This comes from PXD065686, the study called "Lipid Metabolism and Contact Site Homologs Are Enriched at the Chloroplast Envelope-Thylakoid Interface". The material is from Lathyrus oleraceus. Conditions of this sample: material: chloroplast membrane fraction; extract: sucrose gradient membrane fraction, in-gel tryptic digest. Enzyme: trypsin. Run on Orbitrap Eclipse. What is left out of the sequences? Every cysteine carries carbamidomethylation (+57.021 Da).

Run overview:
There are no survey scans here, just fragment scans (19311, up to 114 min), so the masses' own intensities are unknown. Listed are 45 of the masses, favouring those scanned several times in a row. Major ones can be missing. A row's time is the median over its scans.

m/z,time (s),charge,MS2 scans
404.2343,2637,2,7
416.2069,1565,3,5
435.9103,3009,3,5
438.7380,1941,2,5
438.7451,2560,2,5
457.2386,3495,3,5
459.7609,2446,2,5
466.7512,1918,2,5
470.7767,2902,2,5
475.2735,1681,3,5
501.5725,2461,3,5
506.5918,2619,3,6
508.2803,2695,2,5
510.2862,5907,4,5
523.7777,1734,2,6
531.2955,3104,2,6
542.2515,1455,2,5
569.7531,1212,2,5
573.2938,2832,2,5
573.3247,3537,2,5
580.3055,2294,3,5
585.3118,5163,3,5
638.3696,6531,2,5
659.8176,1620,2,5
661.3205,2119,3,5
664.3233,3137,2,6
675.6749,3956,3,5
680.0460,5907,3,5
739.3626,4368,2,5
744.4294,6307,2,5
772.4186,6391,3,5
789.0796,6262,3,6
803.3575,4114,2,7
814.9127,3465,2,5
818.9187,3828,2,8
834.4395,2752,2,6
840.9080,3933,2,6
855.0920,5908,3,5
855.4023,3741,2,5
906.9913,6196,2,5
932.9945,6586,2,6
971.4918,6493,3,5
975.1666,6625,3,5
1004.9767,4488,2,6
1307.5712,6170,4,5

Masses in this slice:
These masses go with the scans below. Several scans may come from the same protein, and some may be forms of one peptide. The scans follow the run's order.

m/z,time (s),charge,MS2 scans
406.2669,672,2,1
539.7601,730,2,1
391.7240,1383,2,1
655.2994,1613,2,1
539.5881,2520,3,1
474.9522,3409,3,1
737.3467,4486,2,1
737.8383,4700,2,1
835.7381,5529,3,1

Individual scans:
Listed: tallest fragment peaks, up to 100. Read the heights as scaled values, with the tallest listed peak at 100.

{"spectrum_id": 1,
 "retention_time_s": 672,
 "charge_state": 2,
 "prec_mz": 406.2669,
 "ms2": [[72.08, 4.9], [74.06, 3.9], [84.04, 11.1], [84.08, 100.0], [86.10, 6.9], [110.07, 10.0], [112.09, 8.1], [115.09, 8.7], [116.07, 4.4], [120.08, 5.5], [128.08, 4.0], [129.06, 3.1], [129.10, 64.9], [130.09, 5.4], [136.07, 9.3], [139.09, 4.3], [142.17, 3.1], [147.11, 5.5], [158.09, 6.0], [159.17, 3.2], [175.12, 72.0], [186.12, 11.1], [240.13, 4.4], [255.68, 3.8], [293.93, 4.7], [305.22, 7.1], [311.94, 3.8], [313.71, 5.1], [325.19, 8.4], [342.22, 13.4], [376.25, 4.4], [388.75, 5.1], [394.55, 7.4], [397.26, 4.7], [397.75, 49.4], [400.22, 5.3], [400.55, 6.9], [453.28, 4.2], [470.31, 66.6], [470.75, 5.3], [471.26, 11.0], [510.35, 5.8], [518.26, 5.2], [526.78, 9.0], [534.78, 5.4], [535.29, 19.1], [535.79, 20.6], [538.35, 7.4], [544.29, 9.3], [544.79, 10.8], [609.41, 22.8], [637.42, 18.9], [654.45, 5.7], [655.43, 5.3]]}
Call: GKRPVVR
Match probability: 0.90
Competing matches: -
Fragment annotation: [(84.08, "immonium K-NH3"), (175.12, "y(1)+"), (470.31, "y(4)+"), (397.75, "precursor-NH3++"), (637.42, "b(6)+"), (342.22, "b(3)+"), (186.12, "b(2)+"), (325.19, "b(3)-NH3+"), (112.09, "immonium R-NH3"), (538.35, "b(5)+"), (158.09, "y(1)-NH3+"), (510.35, "a(5)+"), (313.71, "y(5)++"), (72.08, "immonium V"), (397.26, "precursor-H2O++"), (453.28, "y(4)-NH3+")]

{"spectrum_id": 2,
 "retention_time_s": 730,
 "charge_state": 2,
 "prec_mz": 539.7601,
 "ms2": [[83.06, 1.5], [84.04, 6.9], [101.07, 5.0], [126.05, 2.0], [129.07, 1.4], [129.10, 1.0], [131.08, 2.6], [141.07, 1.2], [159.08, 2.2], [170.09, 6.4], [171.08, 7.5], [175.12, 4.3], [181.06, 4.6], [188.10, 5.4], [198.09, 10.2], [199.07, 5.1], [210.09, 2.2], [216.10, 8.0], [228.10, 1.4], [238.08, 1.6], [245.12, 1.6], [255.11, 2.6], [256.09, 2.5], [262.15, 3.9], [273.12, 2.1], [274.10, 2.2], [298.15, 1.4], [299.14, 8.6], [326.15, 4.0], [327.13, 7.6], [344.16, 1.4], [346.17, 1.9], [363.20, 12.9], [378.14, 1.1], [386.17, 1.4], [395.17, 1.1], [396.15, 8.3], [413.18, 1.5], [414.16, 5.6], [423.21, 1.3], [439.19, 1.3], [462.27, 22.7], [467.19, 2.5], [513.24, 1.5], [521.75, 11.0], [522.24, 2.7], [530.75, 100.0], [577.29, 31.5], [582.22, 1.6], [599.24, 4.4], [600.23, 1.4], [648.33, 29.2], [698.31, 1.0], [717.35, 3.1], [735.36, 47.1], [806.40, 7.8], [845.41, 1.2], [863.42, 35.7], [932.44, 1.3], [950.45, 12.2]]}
Call: QSGASADVTSR
Match probability: 0.99
Competing matches: -
Fragment annotation: [(530.75, "precursor-H2O++"), (735.36, "y(7)+"), (863.42, "y(9)+"), (577.29, "y(5)+"), (648.33, "y(6)+"), (462.27, "y(4)+"), (363.20, "y(3)+"), (950.45, "y(10)+"), (198.09, "b(2)-H2O+"), (216.10, "b(2)+"), (806.40, "y(8)+"), (327.13, "b(4)-NH3+"), (84.04, "immonium Q-NH3"), (414.16, "b(5)-NH3+"), (188.10, "a(2)+"), (199.07, "b(2)-NH3+"), (101.07, "a(1)+"), (599.24, "b(7)-H2O+"), (175.12, "y(1)+"), (326.15, "b(4)-H2O+"), (262.15, "y(2)+"), (717.35, "y(7)-H2O+"), (131.08, "internal AS-CO"), (255.11, "b(3)-H2O+"), (256.09, "b(3)-NH3+"), (274.10, "internal SAD"), (159.08, "internal AS"), (273.12, "b(3)+"), (346.17, "y(3)-NH3+"), (245.12, "a(3)+"), (413.18, "b(5)-H2O+"), (600.23, "b(7)-NH3+"), (129.07, "internal GA"), (344.16, "b(4)+"), (932.44, "y(10)-H2O+"), (423.21, "y(9)-H2O++"), (141.07, "internal AS-H2O"), (845.41, "y(9)-H2O+"), (698.31, "b(8)-H2O+")]

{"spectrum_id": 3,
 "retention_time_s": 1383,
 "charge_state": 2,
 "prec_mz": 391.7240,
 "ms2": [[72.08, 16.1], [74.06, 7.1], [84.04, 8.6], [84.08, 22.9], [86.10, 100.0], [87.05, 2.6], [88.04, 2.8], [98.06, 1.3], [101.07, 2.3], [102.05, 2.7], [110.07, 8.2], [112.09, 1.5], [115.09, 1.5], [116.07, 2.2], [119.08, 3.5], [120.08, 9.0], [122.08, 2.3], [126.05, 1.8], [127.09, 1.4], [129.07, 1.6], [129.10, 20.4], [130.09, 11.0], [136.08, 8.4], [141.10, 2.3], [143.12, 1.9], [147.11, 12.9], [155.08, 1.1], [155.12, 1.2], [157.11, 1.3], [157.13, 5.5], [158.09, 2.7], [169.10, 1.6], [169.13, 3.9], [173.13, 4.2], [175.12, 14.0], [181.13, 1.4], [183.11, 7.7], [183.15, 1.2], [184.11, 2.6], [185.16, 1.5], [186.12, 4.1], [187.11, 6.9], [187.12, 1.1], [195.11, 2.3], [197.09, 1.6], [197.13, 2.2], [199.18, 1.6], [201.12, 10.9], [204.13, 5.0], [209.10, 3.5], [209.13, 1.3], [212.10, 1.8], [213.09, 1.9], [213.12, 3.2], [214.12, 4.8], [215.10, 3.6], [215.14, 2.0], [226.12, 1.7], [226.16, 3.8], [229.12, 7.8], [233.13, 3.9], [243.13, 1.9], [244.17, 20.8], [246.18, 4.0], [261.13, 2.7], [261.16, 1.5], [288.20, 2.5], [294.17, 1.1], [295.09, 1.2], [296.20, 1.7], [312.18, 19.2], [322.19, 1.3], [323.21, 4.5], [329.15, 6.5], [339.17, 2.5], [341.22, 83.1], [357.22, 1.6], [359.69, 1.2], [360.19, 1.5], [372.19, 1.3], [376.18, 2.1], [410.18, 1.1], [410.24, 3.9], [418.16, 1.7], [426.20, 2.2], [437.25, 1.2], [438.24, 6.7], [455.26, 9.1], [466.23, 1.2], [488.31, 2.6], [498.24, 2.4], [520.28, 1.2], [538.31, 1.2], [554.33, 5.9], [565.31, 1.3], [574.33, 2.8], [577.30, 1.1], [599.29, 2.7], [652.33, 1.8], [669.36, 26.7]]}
Call: IDVNPPK
Match probability: 0.99
Competing matches: -
Fragment annotation: [(86.10, "immonium L/I"), (341.22, "y(3)+"), (669.36, "y(6)+"), (84.08, "immonium K-NH3"), (244.17, "y(2)+"), (129.10, "y(1)-H2O+"), (72.08, "immonium V"), (147.11, "y(1)+"), (130.09, "y(1)-NH3+"), (201.12, "a(2)+"), (455.26, "y(4)+"), (229.12, "b(2)+"), (187.11, "internal DV-CO"), (438.24, "y(4)-NH3+"), (329.15, "internal DVN"), (554.33, "y(5)+"), (214.12, "internal VN"), (323.21, "y(3)-H2O+"), (186.12, "internal VN-CO"), (226.16, "y(2)-H2O+"), (215.10, "internal DV"), (88.04, "immonium D"), (87.05, "immonium N"), (184.11, "internal NP-CO"), (195.11, "internal PP"), (426.20, "internal DVNP"), (212.10, "internal NP"), (652.33, "y(6)-NH3+"), (437.25, "y(4)-H2O+")]

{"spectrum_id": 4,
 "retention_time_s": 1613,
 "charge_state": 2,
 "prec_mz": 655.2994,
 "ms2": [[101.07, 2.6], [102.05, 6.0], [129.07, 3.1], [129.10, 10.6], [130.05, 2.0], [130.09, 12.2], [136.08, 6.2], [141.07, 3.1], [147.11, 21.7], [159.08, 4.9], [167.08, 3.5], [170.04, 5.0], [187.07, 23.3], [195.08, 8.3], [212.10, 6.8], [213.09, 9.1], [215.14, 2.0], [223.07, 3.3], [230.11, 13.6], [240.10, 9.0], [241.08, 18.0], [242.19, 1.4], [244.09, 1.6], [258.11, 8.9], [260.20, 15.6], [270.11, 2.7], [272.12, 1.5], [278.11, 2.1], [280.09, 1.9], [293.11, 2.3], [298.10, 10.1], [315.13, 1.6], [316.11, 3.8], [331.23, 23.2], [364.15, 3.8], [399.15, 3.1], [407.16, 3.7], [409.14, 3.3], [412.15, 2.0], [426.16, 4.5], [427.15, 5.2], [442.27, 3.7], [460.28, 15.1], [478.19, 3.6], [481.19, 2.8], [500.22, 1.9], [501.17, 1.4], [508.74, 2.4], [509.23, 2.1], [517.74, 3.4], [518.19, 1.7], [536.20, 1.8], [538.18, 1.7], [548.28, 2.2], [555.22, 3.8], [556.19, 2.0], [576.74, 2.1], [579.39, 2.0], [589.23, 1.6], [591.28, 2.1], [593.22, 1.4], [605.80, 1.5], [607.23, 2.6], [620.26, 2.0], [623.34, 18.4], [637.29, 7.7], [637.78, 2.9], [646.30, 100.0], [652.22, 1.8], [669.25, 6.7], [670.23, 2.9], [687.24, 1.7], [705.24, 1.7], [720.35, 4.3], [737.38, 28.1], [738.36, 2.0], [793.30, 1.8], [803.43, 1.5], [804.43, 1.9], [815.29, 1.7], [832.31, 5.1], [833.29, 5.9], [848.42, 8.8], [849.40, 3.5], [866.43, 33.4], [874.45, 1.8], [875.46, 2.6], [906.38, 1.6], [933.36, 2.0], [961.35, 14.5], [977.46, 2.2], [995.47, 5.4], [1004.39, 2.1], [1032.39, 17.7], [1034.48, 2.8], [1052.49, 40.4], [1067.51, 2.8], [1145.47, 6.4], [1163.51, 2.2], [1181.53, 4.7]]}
Call: QEGEENYEALK
Match probability: 0.99
Competing matches: -
Fragment annotation: [(646.30, "precursor-H2O++"), (1052.49, "y(9)+"), (866.43, "y(7)+"), (737.38, "y(6)+"), (187.07, "internal EG"), (331.23, "y(3)+"), (147.11, "y(1)+"), (623.34, "y(5)+"), (241.08, "b(2)-NH3+"), (1032.39, "b(9)-H2O+"), (260.20, "y(2)+"), (460.28, "y(4)+"), (961.35, "b(8)-H2O+"), (230.11, "a(2)+"), (130.09, "y(1)-NH3+"), (129.10, "y(1)-H2O+"), (298.10, "b(3)-NH3+"), (240.10, "b(2)-H2O+"), (258.11, "b(2)+"), (848.42, "y(7)-H2O+"), (669.25, "b(6)-H2O+"), (1145.47, "b(10)-H2O+"), (136.08, "immonium Y"), (102.05, "immonium E"), (833.29, "b(7)-NH3+"), (995.47, "y(8)+"), (427.15, "b(4)-NH3+"), (832.31, "b(7)-H2O+"), (159.08, "internal EG-CO"), (1181.53, "y(10)+"), (426.16, "b(4)-H2O+"), (720.35, "y(6)-NH3+"), (364.15, "internal YEA"), (316.11, "internal EGE"), (407.16, "internal ENY"), (442.27, "y(4)-H2O+"), (478.19, "internal NYEA"), (849.40, "y(7)-NH3+"), (517.74, "y(9)-H2O++"), (670.23, "b(6)-NH3+"), (1034.48, "y(9)-H2O+"), (101.07, "a(1)+"), (293.11, "internal YE"), (977.46, "y(8)-H2O+"), (278.11, "internal NY"), (591.28, "y(10)++"), (556.19, "b(5)-NH3+"), (536.20, "internal EENY"), (315.13, "b(3)+"), (244.09, "internal EN"), (242.19, "y(2)-H2O+")]

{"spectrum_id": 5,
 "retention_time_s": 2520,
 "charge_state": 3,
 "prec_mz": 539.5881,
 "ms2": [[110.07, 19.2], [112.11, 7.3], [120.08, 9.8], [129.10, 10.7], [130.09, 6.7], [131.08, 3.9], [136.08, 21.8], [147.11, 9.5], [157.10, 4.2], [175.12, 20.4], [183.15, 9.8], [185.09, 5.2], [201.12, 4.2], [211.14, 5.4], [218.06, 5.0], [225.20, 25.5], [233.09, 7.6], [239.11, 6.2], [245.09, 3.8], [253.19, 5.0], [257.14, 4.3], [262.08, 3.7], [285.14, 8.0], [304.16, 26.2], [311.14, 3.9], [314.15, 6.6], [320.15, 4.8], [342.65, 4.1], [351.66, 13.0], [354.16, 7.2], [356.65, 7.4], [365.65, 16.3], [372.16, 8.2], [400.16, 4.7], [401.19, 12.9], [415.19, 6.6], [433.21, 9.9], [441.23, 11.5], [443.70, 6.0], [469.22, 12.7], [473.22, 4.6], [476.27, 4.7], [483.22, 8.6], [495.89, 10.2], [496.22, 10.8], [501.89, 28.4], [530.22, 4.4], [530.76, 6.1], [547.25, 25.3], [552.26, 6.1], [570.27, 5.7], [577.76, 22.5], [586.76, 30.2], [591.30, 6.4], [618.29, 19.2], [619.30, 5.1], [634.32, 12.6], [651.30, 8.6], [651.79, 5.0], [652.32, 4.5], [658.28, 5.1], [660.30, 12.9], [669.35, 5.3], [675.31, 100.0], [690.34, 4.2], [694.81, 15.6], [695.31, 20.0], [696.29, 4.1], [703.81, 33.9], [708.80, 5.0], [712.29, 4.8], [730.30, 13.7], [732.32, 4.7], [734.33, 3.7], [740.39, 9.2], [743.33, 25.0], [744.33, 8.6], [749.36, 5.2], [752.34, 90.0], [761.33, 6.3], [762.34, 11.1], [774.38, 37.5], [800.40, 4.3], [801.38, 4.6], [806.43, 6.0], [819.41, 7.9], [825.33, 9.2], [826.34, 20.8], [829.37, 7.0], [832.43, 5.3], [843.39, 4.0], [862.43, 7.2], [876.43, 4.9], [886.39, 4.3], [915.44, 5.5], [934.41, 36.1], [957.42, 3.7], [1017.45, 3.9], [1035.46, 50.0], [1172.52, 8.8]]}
Call: LPSFHTCVGANEER
Match probability: 0.99
Competing matches: -
Fragment annotation: [(675.31, "y(6)+"), (752.34, "y(13)++"), (1035.46, "y(9)+"), (774.38, "y(7)+"), (934.41, "y(8)+"), (703.81, "y(12)++"), (586.76, "y(10)++"), (501.89, "y(13)+++"), (304.16, "y(2)+"), (547.25, "y(4)+"), (743.33, "y(13)-H2O++"), (577.76, "y(10)-H2O++"), (175.12, "y(1)+"), (695.31, "y(12)-H2O++ isotope"), (618.29, "y(5)+"), (110.07, "immonium H"), (694.81, "y(12)-H2O++"), (730.30, "internal PSFHTC"), (660.30, "y(11)++"), (469.22, "internal PSFH"), (129.10, "internal VG-CO"), (433.21, "y(3)+"), (183.15, "a(2)+"), (120.08, "immonium F"), (1172.52, "y(10)+"), (651.30, "y(11)-H2O++"), (285.14, "internal FH"), (239.11, "internal HT"), (570.27, "internal PSFHT"), (211.14, "b(2)+"), (185.09, "internal PS"), (658.28, "y(6)-NH3+"), (651.79, "y(11)-NH3++"), (473.22, "internal SFHT"), (530.22, "y(4)-NH3+"), (257.14, "internal FH-CO"), (157.10, "internal VG"), (843.39, "b(7)+"), (1017.45, "y(9)-H2O+")]

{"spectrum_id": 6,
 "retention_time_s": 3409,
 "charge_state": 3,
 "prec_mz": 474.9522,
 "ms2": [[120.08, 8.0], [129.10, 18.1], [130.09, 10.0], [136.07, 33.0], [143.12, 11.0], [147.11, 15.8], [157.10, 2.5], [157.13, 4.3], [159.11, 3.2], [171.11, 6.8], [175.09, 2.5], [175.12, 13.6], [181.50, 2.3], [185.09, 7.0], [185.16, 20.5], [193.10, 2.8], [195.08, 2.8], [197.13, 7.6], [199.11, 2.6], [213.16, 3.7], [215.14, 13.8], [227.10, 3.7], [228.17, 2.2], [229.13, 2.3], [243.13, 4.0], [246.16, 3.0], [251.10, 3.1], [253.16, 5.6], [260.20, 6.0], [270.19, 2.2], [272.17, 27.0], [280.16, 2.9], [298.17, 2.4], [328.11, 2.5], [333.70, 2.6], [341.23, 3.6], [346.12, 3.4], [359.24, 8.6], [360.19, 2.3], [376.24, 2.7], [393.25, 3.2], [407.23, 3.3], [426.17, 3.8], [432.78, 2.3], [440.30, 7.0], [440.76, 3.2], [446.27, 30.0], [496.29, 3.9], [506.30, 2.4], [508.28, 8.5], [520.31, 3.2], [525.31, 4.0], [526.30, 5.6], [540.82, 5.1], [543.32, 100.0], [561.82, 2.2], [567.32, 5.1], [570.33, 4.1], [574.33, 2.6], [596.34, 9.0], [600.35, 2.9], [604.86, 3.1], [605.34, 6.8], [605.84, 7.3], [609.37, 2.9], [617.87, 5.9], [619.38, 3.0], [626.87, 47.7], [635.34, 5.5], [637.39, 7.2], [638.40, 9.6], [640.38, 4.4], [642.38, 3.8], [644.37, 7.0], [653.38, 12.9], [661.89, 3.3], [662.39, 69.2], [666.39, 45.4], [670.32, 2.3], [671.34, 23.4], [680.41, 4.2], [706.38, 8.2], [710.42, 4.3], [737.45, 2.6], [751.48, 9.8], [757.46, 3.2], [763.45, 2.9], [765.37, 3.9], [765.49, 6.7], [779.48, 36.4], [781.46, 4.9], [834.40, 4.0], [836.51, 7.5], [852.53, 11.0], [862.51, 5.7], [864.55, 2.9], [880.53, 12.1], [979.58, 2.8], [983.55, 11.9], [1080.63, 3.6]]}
Call: VALRPELTPSLAR
Match probability: 0.99
Competing matches: -
Fragment annotation: [(543.32, "y(5)+"), (662.39, "y(12)++"), (626.87, "y(11)++"), (666.39, "b(6)+"), (779.48, "b(7)+"), (446.27, "y(4)+"), (272.17, "y(5)++"), (215.14, "internal LT"), (175.12, "y(1)+"), (653.38, "y(12)-H2O++"), (880.53, "b(8)+"), (983.55, "y(9)+"), (143.12, "a(2)+"), (852.53, "a(8)+"), (751.48, "a(7)+"), (638.40, "a(6)+"), (359.24, "y(3)+"), (197.13, "internal LT-H2O"), (440.30, "b(4)+"), (644.37, "y(6)+"), (185.09, "internal PS"), (171.11, "b(2)+"), (617.87, "y(11)-H2O++"), (862.51, "b(8)-H2O+"), (526.30, "y(5)-NH3+"), (570.33, "y(10)++"), (525.31, "y(5)-H2O+"), (243.13, "internal EL"), (496.29, "internal LRPE"), (227.10, "internal PE"), (341.23, "y(3)-H2O+"), (440.76, "b(8)++"), (757.46, "y(7)+"), (246.16, "y(2)+"), (280.16, "internal PSL-H2O"), (199.11, "internal TP"), (333.70, "b(6)++"), (157.10, "internal PS-CO"), (298.17, "internal PSL"), (229.13, "y(2)-NH3+"), (561.82, "y(10)-NH3++"), (270.19, "internal LR")]

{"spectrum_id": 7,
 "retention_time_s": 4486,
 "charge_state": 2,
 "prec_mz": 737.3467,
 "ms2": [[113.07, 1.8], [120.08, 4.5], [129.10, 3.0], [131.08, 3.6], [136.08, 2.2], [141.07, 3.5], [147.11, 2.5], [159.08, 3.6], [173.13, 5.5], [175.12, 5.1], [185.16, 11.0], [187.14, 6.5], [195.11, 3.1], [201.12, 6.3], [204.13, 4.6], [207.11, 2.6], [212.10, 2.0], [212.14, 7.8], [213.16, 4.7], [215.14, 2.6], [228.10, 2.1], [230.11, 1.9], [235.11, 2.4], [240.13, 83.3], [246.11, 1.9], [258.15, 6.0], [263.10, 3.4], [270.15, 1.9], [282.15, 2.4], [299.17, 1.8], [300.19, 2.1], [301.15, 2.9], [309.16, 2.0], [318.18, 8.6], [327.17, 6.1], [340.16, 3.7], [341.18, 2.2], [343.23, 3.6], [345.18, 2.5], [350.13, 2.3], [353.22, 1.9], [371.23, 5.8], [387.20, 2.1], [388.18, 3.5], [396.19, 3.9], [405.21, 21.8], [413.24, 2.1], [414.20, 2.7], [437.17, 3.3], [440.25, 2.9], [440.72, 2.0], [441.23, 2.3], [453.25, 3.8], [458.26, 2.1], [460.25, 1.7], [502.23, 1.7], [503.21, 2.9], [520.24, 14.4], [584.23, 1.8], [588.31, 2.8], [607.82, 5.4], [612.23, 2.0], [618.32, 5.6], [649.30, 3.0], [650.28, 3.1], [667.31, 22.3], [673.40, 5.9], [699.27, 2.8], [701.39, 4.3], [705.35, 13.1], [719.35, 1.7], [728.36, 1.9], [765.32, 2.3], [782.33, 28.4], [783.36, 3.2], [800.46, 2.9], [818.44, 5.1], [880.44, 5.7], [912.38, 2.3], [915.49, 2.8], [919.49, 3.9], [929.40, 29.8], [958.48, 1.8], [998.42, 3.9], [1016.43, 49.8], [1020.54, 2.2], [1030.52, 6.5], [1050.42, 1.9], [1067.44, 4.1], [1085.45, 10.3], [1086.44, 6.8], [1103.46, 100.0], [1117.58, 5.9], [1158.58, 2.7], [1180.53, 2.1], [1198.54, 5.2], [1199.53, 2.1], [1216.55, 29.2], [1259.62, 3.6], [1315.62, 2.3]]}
Call: GTVLSSFDFDSNGK
Match probability: 0.99
Competing matches: -
Fragment annotation: [(1103.46, "y(10)+"), (240.13, "b(3)-H2O+"), (1016.43, "y(9)+"), (929.40, "y(8)+"), (1216.55, "y(11)+"), (782.33, "y(7)+"), (667.31, "y(6)+"), (405.21, "y(4)+"), (520.24, "y(5)+"), (185.16, "internal VL-CO"), (1085.45, "y(10)-H2O+"), (318.18, "y(3)+"), (1086.44, "y(10)-NH3+"), (201.12, "internal TV"), (258.15, "b(3)+"), (371.23, "b(4)+"), (173.13, "internal TV-CO"), (1198.54, "y(11)-H2O+"), (213.16, "internal VL"), (204.13, "y(2)+"), (120.08, "immonium F"), (998.42, "y(9)-H2O+"), (131.08, "a(2)+"), (343.23, "a(4)+"), (159.08, "b(2)+"), (388.18, "y(4)-NH3+"), (141.07, "b(2)-H2O+"), (263.10, "internal FD"), (437.17, "internal SSFD"), (650.28, "y(6)-NH3+"), (129.10, "y(1)-H2O+"), (301.15, "y(3)-NH3+"), (503.21, "y(5)-NH3+"), (440.25, "b(5)-H2O+"), (207.11, "internal SF-CO"), (147.11, "y(1)+"), (235.11, "internal SF"), (912.38, "y(8)-NH3+"), (1315.62, "y(12)+"), (350.13, "internal SFD"), (458.26, "b(5)+"), (387.20, "y(4)-H2O+"), (300.19, "internal VLS"), (1199.53, "y(11)-NH3+"), (353.22, "b(4)-H2O+"), (502.23, "y(5)-H2O+")]
Looks chimeric with: TLTQDDVLNAIDR/2 at m/z 737.38, with y(1)+ 175.12, b(2)+ 215.14, y(5)+ 588.31, y(6)+ 701.39, y(7)+ 800.46, y(8)+ 915.49, y(9)+ 1030.52, y(10)+ 1158.58, y(11)+ 1259.62

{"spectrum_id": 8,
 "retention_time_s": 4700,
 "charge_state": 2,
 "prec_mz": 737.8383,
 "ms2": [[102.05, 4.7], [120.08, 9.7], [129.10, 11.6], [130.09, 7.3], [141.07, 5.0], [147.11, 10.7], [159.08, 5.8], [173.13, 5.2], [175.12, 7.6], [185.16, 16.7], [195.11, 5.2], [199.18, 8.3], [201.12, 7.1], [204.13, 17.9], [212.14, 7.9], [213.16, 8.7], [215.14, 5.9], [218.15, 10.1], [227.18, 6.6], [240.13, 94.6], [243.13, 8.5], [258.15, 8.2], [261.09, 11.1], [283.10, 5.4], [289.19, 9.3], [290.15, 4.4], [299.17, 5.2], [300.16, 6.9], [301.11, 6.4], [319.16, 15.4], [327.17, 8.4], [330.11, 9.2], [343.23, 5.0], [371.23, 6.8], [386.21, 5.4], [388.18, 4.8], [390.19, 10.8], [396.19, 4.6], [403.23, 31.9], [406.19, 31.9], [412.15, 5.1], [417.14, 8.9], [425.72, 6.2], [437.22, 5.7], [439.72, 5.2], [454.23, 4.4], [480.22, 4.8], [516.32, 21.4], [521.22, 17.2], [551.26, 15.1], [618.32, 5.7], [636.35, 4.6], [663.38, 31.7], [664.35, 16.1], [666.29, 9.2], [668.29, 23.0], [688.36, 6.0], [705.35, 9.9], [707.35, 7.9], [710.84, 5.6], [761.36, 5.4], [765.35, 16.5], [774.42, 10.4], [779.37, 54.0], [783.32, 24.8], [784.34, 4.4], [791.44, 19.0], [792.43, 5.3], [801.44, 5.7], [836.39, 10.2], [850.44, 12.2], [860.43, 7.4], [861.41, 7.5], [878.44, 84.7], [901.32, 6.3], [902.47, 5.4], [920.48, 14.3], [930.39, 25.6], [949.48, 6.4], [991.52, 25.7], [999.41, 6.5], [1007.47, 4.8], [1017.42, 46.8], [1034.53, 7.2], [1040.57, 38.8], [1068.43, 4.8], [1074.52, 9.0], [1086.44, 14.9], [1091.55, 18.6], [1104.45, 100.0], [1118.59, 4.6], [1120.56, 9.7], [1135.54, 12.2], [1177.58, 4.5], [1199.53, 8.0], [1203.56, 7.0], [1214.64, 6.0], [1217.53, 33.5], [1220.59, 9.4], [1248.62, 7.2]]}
Compared with scan 7, the neutral mass is about 0.98 Da heavier. Recurring here: scan 7's b(2)+, b(3)+, b(4)+, y(1)+ and y(2)+. Moved by the same mass: that scan's y(3)+ to 319.16, y(4)+ to 406.19, y(5)+ to 521.22, y(6)+ to 668.29, y(7)+ to 783.32.
Call: GTVLSSFDFDSN[Deamidated]GK
Match probability: 0.99
Competing matches: -
Fragment annotation: [(1104.45, "y(10)+"), (240.13, "b(3)-H2O+"), (1017.42, "y(9)+"), (1217.53, "y(11)+"), (406.19, "y(4)+"), (930.39, "y(8)+"), (783.32, "y(7)+"), (668.29, "y(6)+"), (204.13, "y(2)+"), (521.22, "y(5)+"), (319.16, "y(3)+"), (1086.44, "y(10)-H2O+"), (129.10, "y(1)-H2O+"), (147.11, "y(1)+"), (120.08, "immonium F"), (258.15, "b(3)+"), (1199.53, "y(11)-H2O+"), (130.09, "y(1)-NH3+"), (371.23, "b(4)+"), (999.41, "y(9)-H2O+"), (159.08, "b(2)+"), (141.07, "b(2)-H2O+"), (343.23, "a(4)+"), (388.18, "y(4)-H2O+")]

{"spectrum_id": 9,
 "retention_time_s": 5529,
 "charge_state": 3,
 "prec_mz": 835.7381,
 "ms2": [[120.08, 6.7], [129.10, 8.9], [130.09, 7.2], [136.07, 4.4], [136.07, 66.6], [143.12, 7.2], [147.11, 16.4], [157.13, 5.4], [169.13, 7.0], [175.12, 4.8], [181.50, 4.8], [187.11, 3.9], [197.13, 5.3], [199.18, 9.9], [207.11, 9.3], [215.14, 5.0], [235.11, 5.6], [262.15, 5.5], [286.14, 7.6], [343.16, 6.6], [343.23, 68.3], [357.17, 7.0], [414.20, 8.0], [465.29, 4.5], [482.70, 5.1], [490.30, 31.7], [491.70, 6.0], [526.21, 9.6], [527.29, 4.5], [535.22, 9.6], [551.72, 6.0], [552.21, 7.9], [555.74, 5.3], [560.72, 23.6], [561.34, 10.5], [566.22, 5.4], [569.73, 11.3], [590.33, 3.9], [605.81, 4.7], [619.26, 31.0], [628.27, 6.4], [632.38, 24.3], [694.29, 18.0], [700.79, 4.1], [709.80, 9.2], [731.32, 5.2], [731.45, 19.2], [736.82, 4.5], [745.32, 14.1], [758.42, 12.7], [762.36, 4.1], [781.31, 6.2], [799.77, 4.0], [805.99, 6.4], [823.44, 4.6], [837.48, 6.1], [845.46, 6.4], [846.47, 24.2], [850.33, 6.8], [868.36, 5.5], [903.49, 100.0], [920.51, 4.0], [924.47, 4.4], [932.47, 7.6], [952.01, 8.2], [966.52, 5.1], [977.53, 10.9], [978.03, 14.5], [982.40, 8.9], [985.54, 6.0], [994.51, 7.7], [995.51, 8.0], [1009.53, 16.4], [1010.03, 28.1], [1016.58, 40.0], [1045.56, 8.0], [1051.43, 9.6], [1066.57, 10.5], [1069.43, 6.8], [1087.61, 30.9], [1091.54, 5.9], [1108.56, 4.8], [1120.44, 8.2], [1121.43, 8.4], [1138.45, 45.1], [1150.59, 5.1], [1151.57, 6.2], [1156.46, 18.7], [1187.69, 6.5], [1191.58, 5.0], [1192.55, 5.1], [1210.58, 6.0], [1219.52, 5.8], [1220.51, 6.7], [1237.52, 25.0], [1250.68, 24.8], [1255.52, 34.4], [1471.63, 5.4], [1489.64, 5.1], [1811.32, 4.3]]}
Call: VN[Deamidated]GM[Oxidation]FQSSNSSVYAIGDVAAFPVK
Match probability: 0.98
Competing matches: -
Fragment annotation: [(903.49, "y(9)+"), (343.23, "y(3)+"), (136.07, "immonium Y"), (1138.45, "b(11)-H2O+"), (1016.58, "y(10)+"), (1255.52, "b(12)+"), (490.30, "y(4)+"), (1087.61, "y(11)+"), (1237.52, "b(12)-H2O+"), (1250.68, "y(12)+"), (632.38, "y(6)+"), (846.47, "y(8)+"), (731.45, "y(7)+"), (1156.46, "b(11)+"), (694.29, "b(6)+"), (147.11, "y(1)+"), (561.34, "y(5)+"), (1051.43, "b(10)-H2O+"), (207.11, "internal YA-CO"), (982.40, "b(9)+"), (129.10, "y(1)-H2O+"), (286.14, "internal IGD"), (130.09, "y(1)-NH3+"), (357.17, "internal AIGD"), (169.13, "internal PV-CO"), (850.33, "b(8)-H2O+"), (1069.43, "b(10)+"), (120.08, "immonium F"), (343.16, "internal GDVA"), (781.31, "b(7)+"), (235.11, "internal YA"), (868.36, "b(8)+"), (566.22, "b(5)+"), (1471.63, "b(14)-H2O+"), (197.13, "internal PV"), (1489.64, "b(14)+"), (187.11, "a(2)+")]

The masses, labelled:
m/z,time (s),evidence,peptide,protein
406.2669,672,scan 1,GKRPVVR,rpl2
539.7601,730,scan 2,QSGASADVTSR,Transmembrane protein (A0A9D5B4J9)
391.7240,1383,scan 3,IDVNPPK,histidine--tRNA ligase (A0A9D4XR13)
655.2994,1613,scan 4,QEGEENYEALK,Transmembrane protein (A0A9D5B4J9)
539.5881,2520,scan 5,LPSFHTCVGANEER,monodehydroascorbate reductase (NADH) (A0A9D5B5F5)
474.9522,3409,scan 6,VALRPELTPSLAR,histidine--tRNA ligase (A0A9D4XR13)
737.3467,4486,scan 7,GTVLSSFDFDSNGK,monodehydroascorbate reductase (NADH) (A0A9D5B5F5)
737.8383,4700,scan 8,GTVLSSFDFDSN[Deamidated]GK,monodehydroascorbate reductase (NADH) (A0A9D5B5F5)
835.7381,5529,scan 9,VN[Deamidated]GM[Oxidation]FQSSNSSVYAIGDVAAFPVK,monodehydroascorbate reductase (NADH) (A0A9D5B5F5)

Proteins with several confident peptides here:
- Scans 2 and 4: 2 peptides of Transmembrane protein (KIW84_034580, A0A9D5B4J9). These scans cover residues 62-72 and 249-259 of its 372 residues.
- Scans 3 and 6: 2 peptides of histidine--tRNA ligase (KIW84_031595, A0A9D4XR13). These scans cover residues 104-110 and 176-188 of its 523 residues.
- Scans 5, 7, 8 and 9: 3 peptides of monodehydroascorbate reductase (NADH) (KIW84_035069, A0A9D5B5F5). These scans cover residues 62-75, 224-237 and 280-303 of its 483 residues.